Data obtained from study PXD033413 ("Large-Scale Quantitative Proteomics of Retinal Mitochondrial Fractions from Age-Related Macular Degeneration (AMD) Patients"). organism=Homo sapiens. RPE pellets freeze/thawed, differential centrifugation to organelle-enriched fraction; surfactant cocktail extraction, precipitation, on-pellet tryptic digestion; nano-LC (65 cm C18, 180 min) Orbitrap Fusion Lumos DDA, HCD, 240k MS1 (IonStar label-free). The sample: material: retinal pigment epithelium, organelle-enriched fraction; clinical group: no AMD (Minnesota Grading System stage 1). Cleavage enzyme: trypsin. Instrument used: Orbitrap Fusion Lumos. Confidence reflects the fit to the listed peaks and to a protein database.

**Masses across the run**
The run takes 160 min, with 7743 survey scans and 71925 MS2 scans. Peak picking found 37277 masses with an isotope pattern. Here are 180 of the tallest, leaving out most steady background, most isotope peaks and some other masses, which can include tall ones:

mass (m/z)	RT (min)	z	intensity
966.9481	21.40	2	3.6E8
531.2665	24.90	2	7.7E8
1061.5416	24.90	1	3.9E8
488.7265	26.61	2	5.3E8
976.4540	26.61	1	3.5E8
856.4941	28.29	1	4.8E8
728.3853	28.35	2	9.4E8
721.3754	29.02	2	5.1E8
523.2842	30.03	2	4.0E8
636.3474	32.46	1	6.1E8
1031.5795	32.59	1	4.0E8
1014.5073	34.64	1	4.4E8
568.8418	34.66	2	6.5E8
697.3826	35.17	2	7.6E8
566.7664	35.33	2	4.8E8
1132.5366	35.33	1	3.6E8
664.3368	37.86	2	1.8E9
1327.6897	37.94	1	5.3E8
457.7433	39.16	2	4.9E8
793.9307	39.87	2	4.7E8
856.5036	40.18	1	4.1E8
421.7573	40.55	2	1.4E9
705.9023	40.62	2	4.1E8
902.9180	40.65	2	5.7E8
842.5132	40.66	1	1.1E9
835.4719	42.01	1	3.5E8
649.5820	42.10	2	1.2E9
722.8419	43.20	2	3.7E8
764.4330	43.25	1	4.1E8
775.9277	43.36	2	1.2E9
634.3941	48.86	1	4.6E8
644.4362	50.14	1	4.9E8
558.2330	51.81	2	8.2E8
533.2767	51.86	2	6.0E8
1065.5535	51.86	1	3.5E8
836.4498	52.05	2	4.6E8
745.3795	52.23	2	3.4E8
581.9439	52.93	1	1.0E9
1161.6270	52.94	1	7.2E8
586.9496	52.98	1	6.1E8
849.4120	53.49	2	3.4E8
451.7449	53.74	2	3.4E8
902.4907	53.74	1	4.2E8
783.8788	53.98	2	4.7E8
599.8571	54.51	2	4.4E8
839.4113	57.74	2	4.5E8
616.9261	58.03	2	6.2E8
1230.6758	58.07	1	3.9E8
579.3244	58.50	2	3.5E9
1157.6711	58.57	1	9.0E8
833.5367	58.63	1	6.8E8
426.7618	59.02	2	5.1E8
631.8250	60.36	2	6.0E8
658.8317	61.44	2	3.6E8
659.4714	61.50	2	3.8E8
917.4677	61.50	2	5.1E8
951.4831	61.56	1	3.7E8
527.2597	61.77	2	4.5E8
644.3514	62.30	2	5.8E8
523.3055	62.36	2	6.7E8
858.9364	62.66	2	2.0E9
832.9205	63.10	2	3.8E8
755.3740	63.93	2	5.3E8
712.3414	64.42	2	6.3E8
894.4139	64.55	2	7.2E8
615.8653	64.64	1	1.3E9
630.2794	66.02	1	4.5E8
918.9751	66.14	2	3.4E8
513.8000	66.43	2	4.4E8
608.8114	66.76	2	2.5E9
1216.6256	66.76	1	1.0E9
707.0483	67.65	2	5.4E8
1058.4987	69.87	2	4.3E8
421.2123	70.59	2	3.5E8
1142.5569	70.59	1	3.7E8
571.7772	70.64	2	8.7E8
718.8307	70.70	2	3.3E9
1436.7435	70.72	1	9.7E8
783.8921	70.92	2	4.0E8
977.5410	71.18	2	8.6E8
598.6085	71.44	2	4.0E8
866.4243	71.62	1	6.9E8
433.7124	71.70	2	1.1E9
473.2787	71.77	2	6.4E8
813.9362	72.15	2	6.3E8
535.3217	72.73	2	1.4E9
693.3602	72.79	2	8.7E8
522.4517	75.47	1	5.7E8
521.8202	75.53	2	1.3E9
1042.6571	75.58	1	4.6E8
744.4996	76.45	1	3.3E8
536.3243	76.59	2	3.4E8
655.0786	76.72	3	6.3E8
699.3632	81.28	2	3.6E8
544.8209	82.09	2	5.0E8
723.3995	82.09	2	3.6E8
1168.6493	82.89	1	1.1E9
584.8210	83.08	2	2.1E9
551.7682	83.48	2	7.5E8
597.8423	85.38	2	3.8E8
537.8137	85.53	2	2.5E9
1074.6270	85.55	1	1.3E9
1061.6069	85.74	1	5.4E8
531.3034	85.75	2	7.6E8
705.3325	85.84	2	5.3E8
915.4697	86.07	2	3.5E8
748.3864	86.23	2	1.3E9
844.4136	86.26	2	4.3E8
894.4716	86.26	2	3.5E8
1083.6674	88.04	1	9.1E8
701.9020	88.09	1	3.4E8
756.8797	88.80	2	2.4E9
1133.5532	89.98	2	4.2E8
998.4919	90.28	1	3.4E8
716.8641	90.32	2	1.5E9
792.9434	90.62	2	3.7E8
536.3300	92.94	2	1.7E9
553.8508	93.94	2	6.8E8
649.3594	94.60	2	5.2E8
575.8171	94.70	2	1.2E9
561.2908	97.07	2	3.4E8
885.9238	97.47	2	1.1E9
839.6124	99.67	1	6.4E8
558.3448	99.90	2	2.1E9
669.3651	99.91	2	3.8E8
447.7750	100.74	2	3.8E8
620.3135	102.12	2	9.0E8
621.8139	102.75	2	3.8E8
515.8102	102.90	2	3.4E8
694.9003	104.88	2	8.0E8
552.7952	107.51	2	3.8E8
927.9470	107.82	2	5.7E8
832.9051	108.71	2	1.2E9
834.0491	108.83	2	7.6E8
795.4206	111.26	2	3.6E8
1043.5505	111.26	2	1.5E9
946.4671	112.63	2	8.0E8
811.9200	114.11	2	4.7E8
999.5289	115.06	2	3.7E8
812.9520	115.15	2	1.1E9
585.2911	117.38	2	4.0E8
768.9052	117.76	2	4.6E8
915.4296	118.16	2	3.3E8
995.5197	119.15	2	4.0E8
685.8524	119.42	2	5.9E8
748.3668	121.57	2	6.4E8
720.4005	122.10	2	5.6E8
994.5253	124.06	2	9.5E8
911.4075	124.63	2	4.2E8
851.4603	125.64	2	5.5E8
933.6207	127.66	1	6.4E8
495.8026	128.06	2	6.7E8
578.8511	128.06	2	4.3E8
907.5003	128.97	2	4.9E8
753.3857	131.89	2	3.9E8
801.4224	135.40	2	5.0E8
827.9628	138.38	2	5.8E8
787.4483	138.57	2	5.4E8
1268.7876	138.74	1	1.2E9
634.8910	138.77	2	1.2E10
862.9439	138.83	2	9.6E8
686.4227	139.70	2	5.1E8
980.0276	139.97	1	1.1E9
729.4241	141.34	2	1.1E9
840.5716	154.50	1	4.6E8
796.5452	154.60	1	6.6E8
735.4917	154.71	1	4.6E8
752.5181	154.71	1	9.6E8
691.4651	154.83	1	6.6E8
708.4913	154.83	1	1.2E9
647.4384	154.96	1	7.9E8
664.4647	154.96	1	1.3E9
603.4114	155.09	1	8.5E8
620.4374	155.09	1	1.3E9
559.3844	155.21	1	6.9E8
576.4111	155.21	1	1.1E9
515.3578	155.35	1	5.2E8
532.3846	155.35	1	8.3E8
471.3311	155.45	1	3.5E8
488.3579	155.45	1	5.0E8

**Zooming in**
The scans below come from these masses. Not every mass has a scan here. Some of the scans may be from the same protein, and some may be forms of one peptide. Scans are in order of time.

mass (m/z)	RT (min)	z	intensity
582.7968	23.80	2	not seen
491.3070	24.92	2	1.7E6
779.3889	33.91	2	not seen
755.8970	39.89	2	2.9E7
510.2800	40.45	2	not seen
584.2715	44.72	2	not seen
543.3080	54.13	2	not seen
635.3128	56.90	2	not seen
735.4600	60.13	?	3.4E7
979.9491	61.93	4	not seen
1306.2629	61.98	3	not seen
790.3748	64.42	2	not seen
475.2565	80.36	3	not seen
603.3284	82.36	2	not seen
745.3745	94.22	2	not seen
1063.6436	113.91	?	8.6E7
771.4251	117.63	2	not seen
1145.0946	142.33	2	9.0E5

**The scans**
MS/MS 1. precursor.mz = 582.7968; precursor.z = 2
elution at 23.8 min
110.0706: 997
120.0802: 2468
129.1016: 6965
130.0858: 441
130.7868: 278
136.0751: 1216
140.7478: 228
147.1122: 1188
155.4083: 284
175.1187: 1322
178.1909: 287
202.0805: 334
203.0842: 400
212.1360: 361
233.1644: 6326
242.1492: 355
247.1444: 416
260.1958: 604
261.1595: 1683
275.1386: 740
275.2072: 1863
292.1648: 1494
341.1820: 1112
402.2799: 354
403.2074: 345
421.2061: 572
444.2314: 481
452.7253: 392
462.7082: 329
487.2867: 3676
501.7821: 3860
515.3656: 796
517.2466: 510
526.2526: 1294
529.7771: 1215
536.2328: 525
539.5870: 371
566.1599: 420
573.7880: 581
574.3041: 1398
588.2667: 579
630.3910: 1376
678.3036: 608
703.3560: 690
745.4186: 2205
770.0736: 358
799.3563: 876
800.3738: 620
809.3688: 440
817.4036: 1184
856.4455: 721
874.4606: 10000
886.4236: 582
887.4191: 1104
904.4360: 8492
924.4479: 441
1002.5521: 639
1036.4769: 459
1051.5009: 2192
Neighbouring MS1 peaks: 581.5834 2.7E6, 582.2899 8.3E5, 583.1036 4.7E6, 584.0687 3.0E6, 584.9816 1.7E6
Peptide call: IFSNTDPDKK - 99%
Source protein: Endoribonuclease LACTB2 (LACTB2, Q53H82)
Explained peaks:
147.11: y(1)
275.21: y(2)
487.29: y(4)
703.36: y(6)
817.40: y(7)
904.44: y(8)
452.73: y(8)²⁺
1051.50: y(9)
526.25: y(9)²⁺
261.16: b(2)
678.30: b(6)
129.10: y(1)-H2O
130.09: y(1)-NH3
800.37: y(7)-NH3
886.42: y(8)-H2O
887.42: y(8)-NH3
517.25: y(9)-H2O²⁺
233.16: a(2)
573.79: precursor-H2O²⁺
202.08: internal-SN
341.18: internal-PDK
120.08: imm F

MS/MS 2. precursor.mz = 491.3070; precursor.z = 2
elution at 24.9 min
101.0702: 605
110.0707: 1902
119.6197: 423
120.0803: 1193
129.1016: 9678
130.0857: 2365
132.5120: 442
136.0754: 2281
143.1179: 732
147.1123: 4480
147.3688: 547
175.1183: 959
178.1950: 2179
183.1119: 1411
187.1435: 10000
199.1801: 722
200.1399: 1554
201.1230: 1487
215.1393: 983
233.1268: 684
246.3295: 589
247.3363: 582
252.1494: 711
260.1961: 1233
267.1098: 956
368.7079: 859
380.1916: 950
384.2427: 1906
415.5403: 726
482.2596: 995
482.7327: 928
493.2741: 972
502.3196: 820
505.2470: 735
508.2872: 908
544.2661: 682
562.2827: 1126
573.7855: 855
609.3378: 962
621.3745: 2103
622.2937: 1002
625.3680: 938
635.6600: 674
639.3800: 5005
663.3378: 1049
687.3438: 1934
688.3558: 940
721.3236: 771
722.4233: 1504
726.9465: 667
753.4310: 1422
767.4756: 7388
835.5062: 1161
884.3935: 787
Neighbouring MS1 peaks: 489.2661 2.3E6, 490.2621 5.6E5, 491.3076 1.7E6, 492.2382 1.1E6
Peptide call: TIKHELLK - 99%
Source protein: Serum paraoxonase/lactonase 3 (PON3, Q15166)
Explained peaks:
147.11: y(1)
260.20: y(2)
502.32: y(4)
639.38: y(5)
767.48: y(6)
384.24: y(6)²⁺
215.14: b(2)
609.34: b(5)
722.42: b(6)
835.51: b(7)
129.10: y(1)-H2O
130.09: y(1)-NH3
621.37: y(5)-H2O
187.14: a(2)
267.11: internal-HE
380.19: internal-HEL
493.27: internal-HELL
508.29: internal-IKHE
110.07: imm H

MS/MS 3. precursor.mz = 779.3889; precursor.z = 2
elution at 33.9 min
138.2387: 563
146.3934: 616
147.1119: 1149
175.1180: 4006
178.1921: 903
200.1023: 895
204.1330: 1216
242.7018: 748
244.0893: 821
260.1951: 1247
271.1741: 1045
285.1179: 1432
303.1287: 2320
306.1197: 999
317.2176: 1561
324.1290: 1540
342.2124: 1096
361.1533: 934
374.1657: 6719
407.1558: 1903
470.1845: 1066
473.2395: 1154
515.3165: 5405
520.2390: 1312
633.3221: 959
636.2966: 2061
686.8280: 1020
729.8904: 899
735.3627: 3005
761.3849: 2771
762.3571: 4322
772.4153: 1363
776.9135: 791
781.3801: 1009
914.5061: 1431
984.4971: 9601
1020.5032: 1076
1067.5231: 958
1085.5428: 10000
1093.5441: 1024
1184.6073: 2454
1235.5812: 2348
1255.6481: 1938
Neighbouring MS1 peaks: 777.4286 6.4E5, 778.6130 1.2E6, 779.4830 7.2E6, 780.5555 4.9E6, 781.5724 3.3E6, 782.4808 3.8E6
Peptide call: SSQAVTPDEQPTLGK - 99%
Source protein: Ermin (ERMN, Q8TAM6)
Explained peaks:
147.11: y(1)
204.13: y(2)
317.22: y(3)
515.32: y(5)
772.42: y(7)
984.50: y(9)
1085.54: y(10)
1184.61: y(11)
1255.65: y(12)
303.13: b(3)
374.17: b(4)
473.24: b(5)
1067.52: y(10)-H2O
285.12: b(3)-H2O
200.10: internal-QA
470.18: internal-PDEQ

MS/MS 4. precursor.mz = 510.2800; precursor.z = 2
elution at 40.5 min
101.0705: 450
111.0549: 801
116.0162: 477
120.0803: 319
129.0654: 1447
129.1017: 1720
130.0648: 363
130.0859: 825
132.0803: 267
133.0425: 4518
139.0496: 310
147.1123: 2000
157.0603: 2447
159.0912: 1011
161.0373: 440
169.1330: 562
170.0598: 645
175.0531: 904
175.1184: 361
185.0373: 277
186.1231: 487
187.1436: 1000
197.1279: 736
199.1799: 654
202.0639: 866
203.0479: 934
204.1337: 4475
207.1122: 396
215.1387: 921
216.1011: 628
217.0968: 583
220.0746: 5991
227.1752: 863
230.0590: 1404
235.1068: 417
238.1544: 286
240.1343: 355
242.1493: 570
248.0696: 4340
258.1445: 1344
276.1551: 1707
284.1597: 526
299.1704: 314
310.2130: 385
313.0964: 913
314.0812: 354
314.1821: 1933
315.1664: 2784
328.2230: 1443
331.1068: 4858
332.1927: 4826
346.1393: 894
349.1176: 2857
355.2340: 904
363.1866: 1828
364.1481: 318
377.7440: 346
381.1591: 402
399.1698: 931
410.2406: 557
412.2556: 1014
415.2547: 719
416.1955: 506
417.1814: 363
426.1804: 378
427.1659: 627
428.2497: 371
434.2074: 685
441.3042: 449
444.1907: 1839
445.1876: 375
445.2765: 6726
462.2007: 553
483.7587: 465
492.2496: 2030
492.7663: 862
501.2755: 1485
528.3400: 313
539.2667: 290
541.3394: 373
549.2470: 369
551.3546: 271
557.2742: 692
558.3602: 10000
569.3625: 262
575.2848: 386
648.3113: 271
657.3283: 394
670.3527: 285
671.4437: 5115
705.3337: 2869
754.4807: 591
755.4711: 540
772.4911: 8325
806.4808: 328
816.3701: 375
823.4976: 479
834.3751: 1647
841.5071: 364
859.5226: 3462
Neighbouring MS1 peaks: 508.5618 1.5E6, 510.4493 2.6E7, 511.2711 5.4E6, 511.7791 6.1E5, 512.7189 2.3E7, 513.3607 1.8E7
Peptide call: C(cam)STILLQGK - 99%
Source protein: Sodium/potassium-transporting ATPase subunit alpha-3 (ATP1A3, P13637)
Explained peaks:
147.11: y(1)
204.13: y(2)
332.19: y(3)
445.28: y(4)
558.36: y(5)
671.44: y(6)
772.49: y(7)
859.52: y(8)
248.07: b(2)
349.12: b(3)
462.20: b(4)
575.28: b(5)
129.10: y(1)-H2O
130.09: y(1)-NH3
186.12: y(2)-H2O
314.18: y(3)-H2O
315.17: y(3)-NH3
428.25: y(4)-NH3
754.48: y(7)-H2O
755.47: y(7)-NH3
377.74: y(7)-H2O²⁺
841.51: y(8)-H2O
230.06: b(2)-H2O
331.11: b(3)-H2O
444.19: b(4)-H2O
557.27: b(5)-H2O
670.35: b(6)-H2O
133.04: a(1)
220.07: a(2)
434.21: a(4)
501.28: precursor-H2O²⁺
187.14: internal-TI-CO
197.13: internal-TI-H2O
199.18: internal-IL-CO
215.14: internal-TI
227.18: internal-IL
242.15: internal-LQ
299.17: internal-LQG
310.21: internal-TIL-H2O
328.22: internal-TIL
355.23: internal-LLQ
412.26: internal-LLQG
415.25: internal-STIL
441.30: internal-TILL
101.07: imm Q
Further peaks fit a co-eluting peptide: WEGVNMER/2 at m/z 510.73, with y(1) 175.12, y(4) 549.25, y(5) 648.31, y(6) 705.33, y(7) 834.38

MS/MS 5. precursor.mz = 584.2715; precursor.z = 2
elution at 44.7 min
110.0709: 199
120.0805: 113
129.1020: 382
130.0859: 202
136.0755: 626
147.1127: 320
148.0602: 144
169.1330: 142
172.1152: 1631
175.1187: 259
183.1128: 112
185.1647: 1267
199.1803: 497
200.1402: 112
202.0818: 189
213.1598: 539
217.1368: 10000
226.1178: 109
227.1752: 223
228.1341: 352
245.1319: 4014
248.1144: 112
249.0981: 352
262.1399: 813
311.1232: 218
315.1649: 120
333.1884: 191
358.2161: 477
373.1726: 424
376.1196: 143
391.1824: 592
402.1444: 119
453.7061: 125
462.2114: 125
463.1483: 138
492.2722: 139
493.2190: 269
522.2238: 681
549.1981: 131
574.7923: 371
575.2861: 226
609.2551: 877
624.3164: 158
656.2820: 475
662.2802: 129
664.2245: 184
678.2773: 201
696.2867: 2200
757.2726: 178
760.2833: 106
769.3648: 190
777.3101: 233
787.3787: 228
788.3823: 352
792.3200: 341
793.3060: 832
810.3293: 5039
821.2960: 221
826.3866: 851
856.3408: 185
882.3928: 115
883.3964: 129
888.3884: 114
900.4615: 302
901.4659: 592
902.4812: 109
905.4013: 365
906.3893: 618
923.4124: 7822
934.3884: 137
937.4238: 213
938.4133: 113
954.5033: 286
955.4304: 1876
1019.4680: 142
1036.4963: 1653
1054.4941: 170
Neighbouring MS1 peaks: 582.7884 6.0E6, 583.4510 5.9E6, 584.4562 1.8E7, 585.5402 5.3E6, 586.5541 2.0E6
Peptide call: MLLNSSMEDK - 99%
Source protein: Ermin (ERMN, Q8TAM6)
Explained peaks:
147.11: y(1)
262.14: y(2)
391.18: y(3)
522.22: y(4)
609.26: y(5)
696.29: y(6)
810.33: y(7)
923.41: y(8)
462.21: y(8)²⁺
1036.50: y(9)
245.13: b(2)
358.22: b(3)
129.10: y(1)-H2O
130.09: y(1)-NH3
373.17: y(3)-H2O
678.28: y(6)-H2O
792.32: y(7)-H2O
793.31: y(7)-NH3
905.40: y(8)-H2O
1019.47: y(9)-NH3
888.39: b(8)-H2O
217.14: a(2)
199.18: internal-LL-CO
200.14: internal-LN-CO
202.08: internal-NS
227.18: internal-LL
228.13: internal-LN
315.16: internal-LNS
376.12: internal-MED
463.15: internal-SMED

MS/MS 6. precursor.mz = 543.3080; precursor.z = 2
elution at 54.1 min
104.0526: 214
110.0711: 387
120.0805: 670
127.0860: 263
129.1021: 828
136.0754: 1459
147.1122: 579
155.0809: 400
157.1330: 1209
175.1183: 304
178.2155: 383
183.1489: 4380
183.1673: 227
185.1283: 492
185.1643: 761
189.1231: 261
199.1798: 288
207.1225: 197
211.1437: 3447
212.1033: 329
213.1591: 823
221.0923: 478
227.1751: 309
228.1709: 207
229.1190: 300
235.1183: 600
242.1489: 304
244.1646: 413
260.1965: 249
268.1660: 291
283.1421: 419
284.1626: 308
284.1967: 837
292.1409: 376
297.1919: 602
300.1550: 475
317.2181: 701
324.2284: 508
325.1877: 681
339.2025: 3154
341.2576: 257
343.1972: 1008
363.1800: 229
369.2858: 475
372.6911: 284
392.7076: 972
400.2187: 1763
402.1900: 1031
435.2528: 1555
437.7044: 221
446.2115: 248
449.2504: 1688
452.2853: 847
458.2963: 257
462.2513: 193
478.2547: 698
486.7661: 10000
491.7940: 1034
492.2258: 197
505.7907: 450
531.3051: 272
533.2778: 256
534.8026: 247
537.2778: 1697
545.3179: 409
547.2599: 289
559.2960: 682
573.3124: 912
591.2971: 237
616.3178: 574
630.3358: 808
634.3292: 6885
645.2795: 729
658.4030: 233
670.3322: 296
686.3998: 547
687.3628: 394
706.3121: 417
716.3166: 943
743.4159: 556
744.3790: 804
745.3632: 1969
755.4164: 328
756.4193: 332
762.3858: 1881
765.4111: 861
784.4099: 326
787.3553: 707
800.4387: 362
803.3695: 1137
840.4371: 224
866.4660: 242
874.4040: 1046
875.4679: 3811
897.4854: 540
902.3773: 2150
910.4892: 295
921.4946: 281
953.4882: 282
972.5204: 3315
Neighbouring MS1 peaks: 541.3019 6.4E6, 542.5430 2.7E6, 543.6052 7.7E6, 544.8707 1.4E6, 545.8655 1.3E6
Peptide call: IPLQPHGPGLG - 99%
Source protein: Organic anion transporter 3 (SLC22A8, Q8TCC7)
Explained peaks:
189.12: y(2)
343.20: y(4)
400.22: y(5)
537.28: y(6)
634.33: y(7)
762.39: y(8)
875.47: y(9)
972.52: y(10)
486.77: y(10)²⁺
211.14: b(2)
324.23: b(3)
452.29: b(4)
686.40: b(6)
743.42: b(7)
897.49: b(9)
449.25: b(9)²⁺
505.79: b(10)²⁺
325.19: y(4)-H2O
745.36: y(8)-NH3
478.25: y(10)-NH3²⁺
183.15: a(2)
658.40: a(6)
127.09: internal-GP-CO
155.08: internal-GP
207.12: internal-PH-CO
212.10: internal-GPG
235.12: internal-PH
242.15: internal-LQ
268.17: internal-PGL
292.14: internal-PHG
339.20: internal-PLQ
363.18: internal-QPH
446.21: internal-PHGPG
559.30: internal-PHGPGL
573.31: internal-PLQPH
630.34: internal-PLQPHG
110.07: imm H

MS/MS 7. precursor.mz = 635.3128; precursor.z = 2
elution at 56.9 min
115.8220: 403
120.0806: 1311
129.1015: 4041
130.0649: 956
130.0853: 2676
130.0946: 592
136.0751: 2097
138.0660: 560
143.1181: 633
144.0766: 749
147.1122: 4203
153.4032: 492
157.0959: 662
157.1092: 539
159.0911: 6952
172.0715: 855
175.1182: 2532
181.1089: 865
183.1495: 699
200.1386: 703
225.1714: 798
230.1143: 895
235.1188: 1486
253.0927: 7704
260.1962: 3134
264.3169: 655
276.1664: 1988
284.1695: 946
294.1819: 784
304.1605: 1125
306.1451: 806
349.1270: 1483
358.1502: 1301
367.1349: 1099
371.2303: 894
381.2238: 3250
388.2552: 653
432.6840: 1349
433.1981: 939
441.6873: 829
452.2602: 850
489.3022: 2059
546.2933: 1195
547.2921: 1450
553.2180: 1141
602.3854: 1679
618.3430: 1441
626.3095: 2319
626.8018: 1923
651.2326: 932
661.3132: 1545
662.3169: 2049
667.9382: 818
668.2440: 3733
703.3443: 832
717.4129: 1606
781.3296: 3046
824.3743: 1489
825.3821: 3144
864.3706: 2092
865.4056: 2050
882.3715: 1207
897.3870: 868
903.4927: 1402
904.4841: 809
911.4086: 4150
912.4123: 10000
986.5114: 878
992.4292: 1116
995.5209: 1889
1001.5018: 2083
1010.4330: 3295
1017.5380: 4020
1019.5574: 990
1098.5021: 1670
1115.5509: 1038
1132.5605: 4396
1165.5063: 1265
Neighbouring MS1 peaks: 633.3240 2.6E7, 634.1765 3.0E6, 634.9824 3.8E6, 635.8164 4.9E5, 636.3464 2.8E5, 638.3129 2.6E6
Peptide call: HDNWDLTQLK - 99%
Source protein: Serum paraoxonase/lactonase 3 (PON3, Q15166)
Explained peaks:
147.11: y(1)
260.20: y(2)
388.26: y(3)
489.30: y(4)
602.39: y(5)
717.41: y(6)
903.49: y(7)
1017.54: y(8)
1132.56: y(9)
253.09: b(2)
367.13: b(3)
553.22: b(4)
668.24: b(5)
781.33: b(6)
882.37: b(7)
441.69: b(7)²⁺
1010.43: b(8)
129.10: y(1)-H2O
130.09: y(1)-NH3
371.23: y(3)-NH3
349.13: b(3)-H2O
432.68: b(7)-H2O²⁺
992.43: b(8)-H2O
626.31: precursor-H2O²⁺
626.80: precursor-NH3²⁺
230.11: internal-TQ
159.09: imm W
Further peaks fit a co-eluting peptide: NGWSYDIEER/2 at m/z 634.78, with b(2) 172.07, y(1) 175.12, y(2) 304.16, b(3) 358.15, y(5) 661.31, y(6) 824.37, y(7) 911.41

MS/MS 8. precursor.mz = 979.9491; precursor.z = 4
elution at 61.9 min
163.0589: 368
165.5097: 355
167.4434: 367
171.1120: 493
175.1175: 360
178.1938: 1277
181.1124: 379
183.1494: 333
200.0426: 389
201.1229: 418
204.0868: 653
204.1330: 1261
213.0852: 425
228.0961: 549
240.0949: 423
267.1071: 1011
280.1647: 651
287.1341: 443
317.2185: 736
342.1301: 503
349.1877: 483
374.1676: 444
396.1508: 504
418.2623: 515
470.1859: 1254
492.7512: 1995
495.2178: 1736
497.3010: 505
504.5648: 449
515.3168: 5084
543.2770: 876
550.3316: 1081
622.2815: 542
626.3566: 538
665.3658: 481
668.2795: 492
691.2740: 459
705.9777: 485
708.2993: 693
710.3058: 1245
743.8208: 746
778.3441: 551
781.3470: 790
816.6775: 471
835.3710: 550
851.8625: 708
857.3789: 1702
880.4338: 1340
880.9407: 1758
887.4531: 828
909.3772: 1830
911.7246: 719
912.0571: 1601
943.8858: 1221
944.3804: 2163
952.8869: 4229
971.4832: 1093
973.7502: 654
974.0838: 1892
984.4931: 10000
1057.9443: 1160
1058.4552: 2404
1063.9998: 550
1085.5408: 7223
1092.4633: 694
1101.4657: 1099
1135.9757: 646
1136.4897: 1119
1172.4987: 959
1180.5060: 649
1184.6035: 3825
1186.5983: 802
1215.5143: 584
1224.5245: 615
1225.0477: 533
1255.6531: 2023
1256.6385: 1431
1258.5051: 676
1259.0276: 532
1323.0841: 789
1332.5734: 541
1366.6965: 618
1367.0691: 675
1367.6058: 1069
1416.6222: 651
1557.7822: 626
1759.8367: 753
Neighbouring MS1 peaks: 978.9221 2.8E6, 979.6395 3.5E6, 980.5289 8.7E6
Against scan 3, the neutral mass is about 2359.00 Da heavier. Recurring here: that scan's y(2), y(3), y(5), y(9), y(10), y(11) and y(12).
Peptide call: HEEVSQFKEEGDASEDSPLSSASSQAVTPDEQPTLGK - 99%
Source protein: Ermin (ERMN, Q8TAM6)
Explained peaks:
204.13: y(2)
317.22: y(3)
418.26: y(4)
515.32: y(5)
887.45: y(8)
984.49: y(9)
492.75: y(9)²⁺
1085.54: y(10)
543.28: y(10)²⁺
1184.60: y(11)
1255.65: y(12)
1557.78: y(15)
267.11: b(2)
396.15: b(3)
495.22: b(4)
710.31: b(6)
857.38: b(7)
622.28: b(10)²⁺
708.30: b(12)²⁺
743.82: b(13)²⁺
851.86: b(15)²⁺
909.38: b(16)²⁺
952.89: b(17)²⁺
1057.94: b(19)²⁺
1101.47: b(20)²⁺
1180.51: b(22)²⁺
1367.07: b(26)²⁺
911.72: b(26)³⁺
1416.62: b(27)²⁺
201.12: y(4)-NH3²⁺
497.30: y(5)-H2O
626.36: y(6)-NH3
1366.70: y(13)-NH3
778.34: b(14)-H2O²⁺
943.89: b(17)-H2O²⁺
944.38: b(17)-NH3²⁺
1092.46: b(20)-H2O²⁺
1135.98: b(21)-H2O²⁺
1136.49: b(21)-NH3²⁺
1215.51: b(23)-NH3²⁺
1259.03: b(24)-NH3²⁺
171.11: internal-AV
213.09: internal-PD
287.13: internal-SQA
342.13: internal-PDE
374.17: internal-ASSQ
470.19: internal-PDEQ
912.06: b(26)³⁺ iso1
1058.46: b(19)²⁺ iso1

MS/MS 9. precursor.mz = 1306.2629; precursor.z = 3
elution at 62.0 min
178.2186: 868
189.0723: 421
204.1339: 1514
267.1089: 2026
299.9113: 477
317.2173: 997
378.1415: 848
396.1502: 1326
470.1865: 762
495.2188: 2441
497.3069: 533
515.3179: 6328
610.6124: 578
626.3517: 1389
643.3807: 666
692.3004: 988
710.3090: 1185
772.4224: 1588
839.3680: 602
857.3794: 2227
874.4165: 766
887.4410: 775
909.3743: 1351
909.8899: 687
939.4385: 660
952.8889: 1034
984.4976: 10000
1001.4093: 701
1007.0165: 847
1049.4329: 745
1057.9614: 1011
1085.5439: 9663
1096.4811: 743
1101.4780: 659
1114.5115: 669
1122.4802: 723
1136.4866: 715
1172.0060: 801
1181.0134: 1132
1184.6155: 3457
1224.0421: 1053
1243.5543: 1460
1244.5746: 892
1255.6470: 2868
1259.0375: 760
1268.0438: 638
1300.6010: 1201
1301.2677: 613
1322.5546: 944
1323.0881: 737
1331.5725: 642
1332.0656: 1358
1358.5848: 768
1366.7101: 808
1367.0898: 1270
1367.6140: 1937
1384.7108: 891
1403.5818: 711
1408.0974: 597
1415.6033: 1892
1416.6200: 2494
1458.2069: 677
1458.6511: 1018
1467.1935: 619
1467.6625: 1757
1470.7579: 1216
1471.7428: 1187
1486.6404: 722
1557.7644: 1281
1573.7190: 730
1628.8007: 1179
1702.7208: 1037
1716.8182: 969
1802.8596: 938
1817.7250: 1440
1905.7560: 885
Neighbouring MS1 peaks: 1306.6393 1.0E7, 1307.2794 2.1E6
Same neutral mass as scan 8, at another charge and at about the same time. Recurring here: that scan's y(3), y(5), y(8), y(9), y(10), y(11), y(12) and y(15).
Peptide call: HEEVSQFKEEGDASEDSPLSSASSQAVTPDEQPTLGK - 99%
Source protein: Ermin (ERMN, Q8TAM6)
Explained peaks:
204.13: y(2)
317.22: y(3)
515.32: y(5)
643.38: y(6)
772.42: y(7)
887.44: y(8)
984.50: y(9)
1085.54: y(10)
1184.62: y(11)
1255.65: y(12)
1470.76: y(14)
1557.76: y(15)
1628.80: y(16)
1802.86: y(18)
1007.02: y(20)²⁺
267.11: b(2)
396.15: b(3)
495.22: b(4)
710.31: b(6)
857.38: b(7)
1114.51: b(9)
1243.55: b(10)
1415.60: b(12)
1486.64: b(13)
1702.72: b(15)
1817.73: b(16)
909.37: b(16)²⁺
952.89: b(17)²⁺
1001.41: b(18)²⁺
1057.96: b(19)²⁺
1101.48: b(20)²⁺
1224.04: b(23)²⁺
1331.57: b(25)²⁺
1367.09: b(26)²⁺
1416.62: b(27)²⁺
497.31: y(5)-H2O
626.35: y(6)-NH3
378.14: b(3)-H2O
692.30: b(6)-H2O
839.37: b(7)-H2O
1049.43: b(19)-NH3²⁺
1136.49: b(21)-NH3²⁺
1172.01: b(22)-NH3²⁺
1259.04: b(24)-NH3²⁺
1322.55: b(25)-H2O²⁺
1358.58: b(26)-NH3²⁺
1408.10: b(27)-NH3²⁺
1458.65: b(28)-NH3²⁺
470.19: internal-PDEQ
1332.07: b(25)²⁺ iso1

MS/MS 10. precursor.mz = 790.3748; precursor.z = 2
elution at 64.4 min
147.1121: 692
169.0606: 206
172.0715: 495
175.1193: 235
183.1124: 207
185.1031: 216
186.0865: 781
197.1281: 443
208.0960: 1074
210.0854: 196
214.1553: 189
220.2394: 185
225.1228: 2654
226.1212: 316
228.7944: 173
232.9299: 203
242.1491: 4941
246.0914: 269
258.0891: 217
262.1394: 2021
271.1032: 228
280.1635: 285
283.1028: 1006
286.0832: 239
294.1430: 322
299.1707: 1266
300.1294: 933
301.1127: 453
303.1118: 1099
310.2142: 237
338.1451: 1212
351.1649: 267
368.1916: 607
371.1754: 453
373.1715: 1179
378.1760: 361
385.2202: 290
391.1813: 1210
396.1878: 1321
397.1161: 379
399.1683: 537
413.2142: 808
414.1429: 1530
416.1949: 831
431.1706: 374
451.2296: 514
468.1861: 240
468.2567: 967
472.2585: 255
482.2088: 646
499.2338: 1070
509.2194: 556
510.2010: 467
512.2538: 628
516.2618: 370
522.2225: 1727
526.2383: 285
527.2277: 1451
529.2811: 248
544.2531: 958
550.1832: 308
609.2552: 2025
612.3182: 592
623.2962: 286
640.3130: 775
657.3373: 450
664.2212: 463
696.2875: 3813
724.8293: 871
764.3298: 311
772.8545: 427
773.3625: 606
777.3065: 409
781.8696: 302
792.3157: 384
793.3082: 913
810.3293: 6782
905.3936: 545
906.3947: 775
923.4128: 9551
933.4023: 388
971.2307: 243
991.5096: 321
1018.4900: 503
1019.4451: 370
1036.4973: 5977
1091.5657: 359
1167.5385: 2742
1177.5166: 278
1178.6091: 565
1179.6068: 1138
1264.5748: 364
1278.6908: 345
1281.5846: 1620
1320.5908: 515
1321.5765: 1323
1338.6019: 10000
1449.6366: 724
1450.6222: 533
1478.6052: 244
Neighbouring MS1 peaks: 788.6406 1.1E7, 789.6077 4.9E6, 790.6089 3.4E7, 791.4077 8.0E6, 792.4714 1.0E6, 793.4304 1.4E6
Relative to scan 5, this peptide measures about 412.21 Da heavier. Recurring here: that scan's y(2), y(3), y(4), y(5), y(6), y(7), y(8) and y(9). Moved by the same mass: scan 5's b(2) to 657.34 (b(6) here).
Peptide call: LQGNMLLNSSMEDK - 99%
Source protein: Ermin (ERMN, Q8TAM6)
Explained peaks:
147.11: y(1)
262.14: y(2)
391.18: y(3)
522.22: y(4)
609.26: y(5)
696.29: y(6)
810.33: y(7)
923.41: y(8)
1036.50: y(9)
1167.54: y(10)
1281.58: y(11)
1338.60: y(12)
242.15: b(2)
299.17: b(3)
413.21: b(4)
544.25: b(5)
657.34: b(6)
373.17: y(3)-H2O
792.32: y(7)-H2O
793.31: y(7)-NH3
906.39: y(8)-NH3
1018.49: y(9)-H2O
1320.59: y(12)-H2O
1321.58: y(12)-NH3
1449.64: y(13)-NH3
724.83: y(13)-H2O²⁺
225.12: b(2)-NH3
396.19: b(4)-NH3
526.24: b(5)-H2O
527.23: b(5)-NH3
640.31: b(6)-NH3
214.16: a(2)
385.22: a(4)
516.26: a(5)
781.87: precursor-NH3²⁺
172.07: internal-GN
186.09: internal-QG
246.09: internal-NM
300.13: internal-QGN
303.11: internal-GNM
416.19: internal-GNML
431.17: internal-QGNM
472.26: internal-NMLL

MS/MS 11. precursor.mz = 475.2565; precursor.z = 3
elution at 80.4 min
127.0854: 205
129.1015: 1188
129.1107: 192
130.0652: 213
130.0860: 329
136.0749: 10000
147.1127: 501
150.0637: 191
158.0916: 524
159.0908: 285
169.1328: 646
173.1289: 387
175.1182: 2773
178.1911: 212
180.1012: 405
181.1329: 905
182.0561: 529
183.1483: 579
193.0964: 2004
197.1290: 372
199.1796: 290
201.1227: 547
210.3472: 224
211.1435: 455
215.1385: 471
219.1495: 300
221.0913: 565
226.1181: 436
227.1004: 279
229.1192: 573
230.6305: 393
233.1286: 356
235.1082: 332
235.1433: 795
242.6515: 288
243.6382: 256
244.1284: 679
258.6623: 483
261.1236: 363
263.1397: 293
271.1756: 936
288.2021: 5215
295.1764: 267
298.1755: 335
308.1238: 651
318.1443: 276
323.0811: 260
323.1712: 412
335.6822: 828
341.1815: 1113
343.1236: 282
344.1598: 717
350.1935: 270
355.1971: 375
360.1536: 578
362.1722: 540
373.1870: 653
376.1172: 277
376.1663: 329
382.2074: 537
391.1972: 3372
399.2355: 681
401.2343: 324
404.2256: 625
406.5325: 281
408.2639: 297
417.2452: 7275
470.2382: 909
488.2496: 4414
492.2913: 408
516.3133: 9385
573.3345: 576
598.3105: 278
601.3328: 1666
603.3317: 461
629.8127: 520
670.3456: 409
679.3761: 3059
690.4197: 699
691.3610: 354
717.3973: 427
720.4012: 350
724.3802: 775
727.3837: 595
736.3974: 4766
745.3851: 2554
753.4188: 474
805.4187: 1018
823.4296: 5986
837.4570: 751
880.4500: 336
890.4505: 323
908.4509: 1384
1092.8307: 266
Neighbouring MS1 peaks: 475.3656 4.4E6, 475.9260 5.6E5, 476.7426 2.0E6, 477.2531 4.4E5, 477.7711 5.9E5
Peptide call: KDFPLSGYVELR - 99%
Source protein: NADH dehydrogenase [ubiquinone] iron-sulfur protein 3, mitochondrial (NDUFS3, O75489)
Explained peaks:
175.12: y(1)
288.20: y(2)
417.25: y(3)
516.31: y(4)
258.66: y(4)²⁺
679.38: y(5)
736.40: y(6)
823.43: y(7)
244.13: b(2)
391.20: b(3)
488.25: b(4)
601.33: b(5)
745.39: b(7)
908.45: b(8)
158.09: y(1)-NH3
271.18: y(2)-NH3
399.24: y(3)-H2O
805.42: y(7)-H2O
226.12: b(2)-H2O
227.10: b(2)-NH3
373.19: b(3)-H2O
470.24: b(4)-H2O
335.68: b(6)-H2O²⁺
573.33: a(5)
880.45: a(8)
173.13: internal-LS-CO
183.15: internal-PL-CO
193.10: internal-GY-CO
201.12: internal-LS
211.14: internal-PL
221.09: internal-GY
229.12: internal-VE
235.14: internal-YV-CO
263.14: internal-YV
298.18: internal-PLS
308.12: internal-SGY
355.20: internal-PLSG
360.15: internal-DFP
136.07: imm Y

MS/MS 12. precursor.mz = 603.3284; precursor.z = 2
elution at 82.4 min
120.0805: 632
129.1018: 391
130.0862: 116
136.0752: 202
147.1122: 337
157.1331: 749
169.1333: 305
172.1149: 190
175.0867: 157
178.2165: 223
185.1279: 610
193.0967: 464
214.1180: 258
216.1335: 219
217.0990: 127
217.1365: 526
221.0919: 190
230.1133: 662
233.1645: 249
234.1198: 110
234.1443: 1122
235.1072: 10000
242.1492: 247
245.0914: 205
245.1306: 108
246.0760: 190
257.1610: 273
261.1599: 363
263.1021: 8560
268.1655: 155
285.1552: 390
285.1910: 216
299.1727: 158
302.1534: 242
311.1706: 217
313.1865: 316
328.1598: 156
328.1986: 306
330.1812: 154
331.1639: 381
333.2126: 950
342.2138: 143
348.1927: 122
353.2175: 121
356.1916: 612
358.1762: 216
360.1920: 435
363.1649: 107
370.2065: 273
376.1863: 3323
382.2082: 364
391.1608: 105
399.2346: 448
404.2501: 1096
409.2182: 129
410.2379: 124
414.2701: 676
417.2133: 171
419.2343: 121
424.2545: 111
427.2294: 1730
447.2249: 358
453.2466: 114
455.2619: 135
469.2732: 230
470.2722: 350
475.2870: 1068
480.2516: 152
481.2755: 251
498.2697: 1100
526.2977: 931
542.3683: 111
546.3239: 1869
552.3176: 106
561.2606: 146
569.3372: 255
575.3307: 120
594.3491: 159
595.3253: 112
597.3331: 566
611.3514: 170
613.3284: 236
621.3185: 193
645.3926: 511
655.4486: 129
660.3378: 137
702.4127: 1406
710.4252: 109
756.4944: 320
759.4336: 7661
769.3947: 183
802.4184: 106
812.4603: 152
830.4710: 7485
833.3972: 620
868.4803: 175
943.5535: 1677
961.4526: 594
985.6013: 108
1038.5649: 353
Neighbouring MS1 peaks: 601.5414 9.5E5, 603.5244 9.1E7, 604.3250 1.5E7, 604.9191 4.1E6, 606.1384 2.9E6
Peptide call: DFLAGGVAAAVSK - 99%
Source protein: ADP/ATP translocase 1 (SLC25A4, P12235)
Explained peaks:
147.11: y(1)
234.14: y(2)
333.21: y(3)
404.25: y(4)
475.29: y(5)
546.32: y(6)
645.39: y(7)
702.41: y(8)
759.43: y(9)
830.47: y(10)
943.55: y(11)
263.10: b(2)
376.19: b(3)
447.22: b(4)
561.26: b(6)
660.34: b(7)
129.10: y(1)-H2O
130.09: y(1)-NH3
216.13: y(2)-H2O
812.46: y(10)-H2O
245.09: b(2)-H2O
358.18: b(3)-H2O
235.11: a(2)
348.19: a(3)
157.13: internal-LA-CO
185.13: internal-LA
214.12: internal-GGV
233.16: internal-FL-CO
242.15: internal-LAG
261.16: internal-FL
285.16: internal-AGGV
299.17: internal-LAGG
313.19: internal-VAAA
120.08: imm F

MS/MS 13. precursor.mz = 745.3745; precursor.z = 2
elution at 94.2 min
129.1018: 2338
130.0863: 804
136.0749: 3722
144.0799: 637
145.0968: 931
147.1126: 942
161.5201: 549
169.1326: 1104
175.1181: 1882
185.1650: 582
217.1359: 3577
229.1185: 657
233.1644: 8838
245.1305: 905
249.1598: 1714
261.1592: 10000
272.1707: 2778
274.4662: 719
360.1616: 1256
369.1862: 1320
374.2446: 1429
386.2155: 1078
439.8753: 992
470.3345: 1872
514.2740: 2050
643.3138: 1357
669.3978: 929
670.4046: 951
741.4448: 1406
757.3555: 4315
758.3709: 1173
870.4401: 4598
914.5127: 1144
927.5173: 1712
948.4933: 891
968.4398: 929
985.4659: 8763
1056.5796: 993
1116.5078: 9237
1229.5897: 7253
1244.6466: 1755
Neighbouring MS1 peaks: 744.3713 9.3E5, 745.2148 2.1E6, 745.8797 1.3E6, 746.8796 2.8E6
Peptide call: IFLMDLNEQNPR - 99%
Source protein: Serum paraoxonase/lactonase 3 (PON3, Q15166)
Explained peaks:
175.12: y(1)
272.17: y(2)
386.22: y(3)
514.27: y(4)
643.31: y(5)
757.36: y(6)
870.44: y(7)
985.47: y(8)
1116.51: y(9)
1229.59: y(10)
261.16: b(2)
374.24: b(3)
369.19: y(3)-NH3
968.44: y(8)-NH3
233.16: a(2)
217.14: internal-LM-CO
229.12: internal-DL
245.13: internal-LM

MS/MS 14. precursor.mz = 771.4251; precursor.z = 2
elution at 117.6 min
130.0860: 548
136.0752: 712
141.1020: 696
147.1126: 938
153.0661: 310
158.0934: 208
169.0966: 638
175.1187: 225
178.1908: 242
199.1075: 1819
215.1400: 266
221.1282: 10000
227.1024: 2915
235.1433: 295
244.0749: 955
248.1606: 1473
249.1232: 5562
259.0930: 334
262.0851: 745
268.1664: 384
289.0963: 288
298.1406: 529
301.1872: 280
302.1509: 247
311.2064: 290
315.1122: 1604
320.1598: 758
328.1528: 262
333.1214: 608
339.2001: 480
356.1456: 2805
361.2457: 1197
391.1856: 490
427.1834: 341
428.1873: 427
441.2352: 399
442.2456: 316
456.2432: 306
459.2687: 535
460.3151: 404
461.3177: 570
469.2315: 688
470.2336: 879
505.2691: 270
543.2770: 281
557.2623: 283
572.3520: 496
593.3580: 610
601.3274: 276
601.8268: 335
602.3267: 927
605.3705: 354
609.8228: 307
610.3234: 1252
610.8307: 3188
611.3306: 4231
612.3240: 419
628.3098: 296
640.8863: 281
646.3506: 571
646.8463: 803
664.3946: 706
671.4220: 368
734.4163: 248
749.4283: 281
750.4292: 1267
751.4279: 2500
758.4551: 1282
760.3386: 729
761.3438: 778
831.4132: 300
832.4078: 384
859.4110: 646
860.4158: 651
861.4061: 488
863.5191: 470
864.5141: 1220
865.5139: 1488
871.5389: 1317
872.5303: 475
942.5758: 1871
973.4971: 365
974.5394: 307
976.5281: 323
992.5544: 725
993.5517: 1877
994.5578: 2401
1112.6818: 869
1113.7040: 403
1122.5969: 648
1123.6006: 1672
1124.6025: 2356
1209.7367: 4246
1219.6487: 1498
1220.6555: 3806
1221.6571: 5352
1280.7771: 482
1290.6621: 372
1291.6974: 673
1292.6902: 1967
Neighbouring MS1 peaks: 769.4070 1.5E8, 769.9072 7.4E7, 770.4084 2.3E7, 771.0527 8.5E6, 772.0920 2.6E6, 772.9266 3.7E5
Peptide call: C(cam)TAPGLALSVLAVGGR - 99%
Source protein: Vacuolar fusion protein MON1 homolog B (MON1B, Q7L1V2)
Explained peaks:
175.12: y(1)
459.27: y(5)
572.35: y(6)
671.42: y(7)
758.46: y(8)
871.54: y(9)
942.58: y(10)
1112.68: y(12)
1209.74: y(13)
605.37: y(13)²⁺
1280.78: y(14)
640.89: y(14)²⁺
262.09: b(2)
333.12: b(3)
158.09: y(1)-NH3
442.25: y(5)-NH3
244.07: b(2)-H2O
315.11: b(3)-H2O

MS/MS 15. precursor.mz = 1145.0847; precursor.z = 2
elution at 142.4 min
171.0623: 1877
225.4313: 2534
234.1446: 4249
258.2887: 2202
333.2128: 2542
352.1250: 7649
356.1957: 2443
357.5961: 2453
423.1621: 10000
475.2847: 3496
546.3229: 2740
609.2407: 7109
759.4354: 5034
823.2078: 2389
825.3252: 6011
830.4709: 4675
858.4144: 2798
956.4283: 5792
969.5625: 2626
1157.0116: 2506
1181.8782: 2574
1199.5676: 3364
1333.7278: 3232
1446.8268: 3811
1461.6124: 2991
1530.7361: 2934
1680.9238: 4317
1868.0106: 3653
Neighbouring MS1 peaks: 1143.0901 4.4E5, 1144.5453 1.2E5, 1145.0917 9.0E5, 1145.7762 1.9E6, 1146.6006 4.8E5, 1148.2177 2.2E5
Against scan 12, the neutral mass is about 1083.51 Da heavier. The peaks in common include that scan's y(2), y(3), y(5), y(6), y(9) and y(10). Moved by the same mass: that scan's b(4) to 1530.74 (b(13) here).
Peptide call: (ac)-GDHAWSFLKDFLAGGVAAAVSK - 99%
Source protein: ADP/ATP translocase 1 (SLC25A4, P12235)
Explained peaks:
234.14: y(2)
333.21: y(3)
475.28: y(5)
546.32: y(6)
759.44: y(9)
830.47: y(10)
1446.83: y(15)
1680.92: y(17)
352.13: b(3)
423.16: b(4)
609.24: b(5)
956.43: b(8)
1530.74: b(13)
825.33: b(7)-H2O

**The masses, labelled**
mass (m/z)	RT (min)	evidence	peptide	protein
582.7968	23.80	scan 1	IFSNTDPDKK	LACTB2
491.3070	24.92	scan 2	TIKHELLK	PON3
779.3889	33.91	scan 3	SSQAVTPDEQPTLGK	ERMN
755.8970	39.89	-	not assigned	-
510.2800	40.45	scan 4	C(cam)STILLQGK	ATP1A3
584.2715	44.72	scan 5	MLLNSSMEDK	ERMN
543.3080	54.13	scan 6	IPLQPHGPGLG	SLC22A8
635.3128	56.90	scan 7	HDNWDLTQLK	PON3
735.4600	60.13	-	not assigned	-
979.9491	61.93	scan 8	HEEVSQFKEEGDASEDSPLSSASSQAVTPDEQPTLGK	ERMN
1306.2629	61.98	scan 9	HEEVSQFKEEGDASEDSPLSSASSQAVTPDEQPTLGK	ERMN
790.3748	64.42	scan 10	LQGNMLLNSSMEDK	ERMN
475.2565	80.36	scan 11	KDFPLSGYVELR	NDUFS3
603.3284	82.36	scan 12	DFLAGGVAAAVSK	SLC25A4
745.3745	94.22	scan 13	IFLMDLNEQNPR	PON3
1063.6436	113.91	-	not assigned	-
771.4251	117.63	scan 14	C(cam)TAPGLALSVLAVGGR	MON1B
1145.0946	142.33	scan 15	(ac)-GDHAWSFLKDFLAGGVAAAVSK	SLC25A4

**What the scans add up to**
- Scans 2, 7 and 13: 3 peptides of Serum paraoxonase/lactonase 3 (PON3, Q15166). These scans cover residues 85-96, 157-164 and 250-259 of its 354 residues.
- Scans 3, 5, 8, 9 and 10: 4 peptides of Ermin (ERMN, Q8TAM6). These scans cover residues 64-77 and 210-246 of its 284 residues.
- Scans 12 and 15: 2 peptides of ADP/ATP translocase 1 (SLC25A4, P12235). These scans cover residues 2-23 of its 298 residues.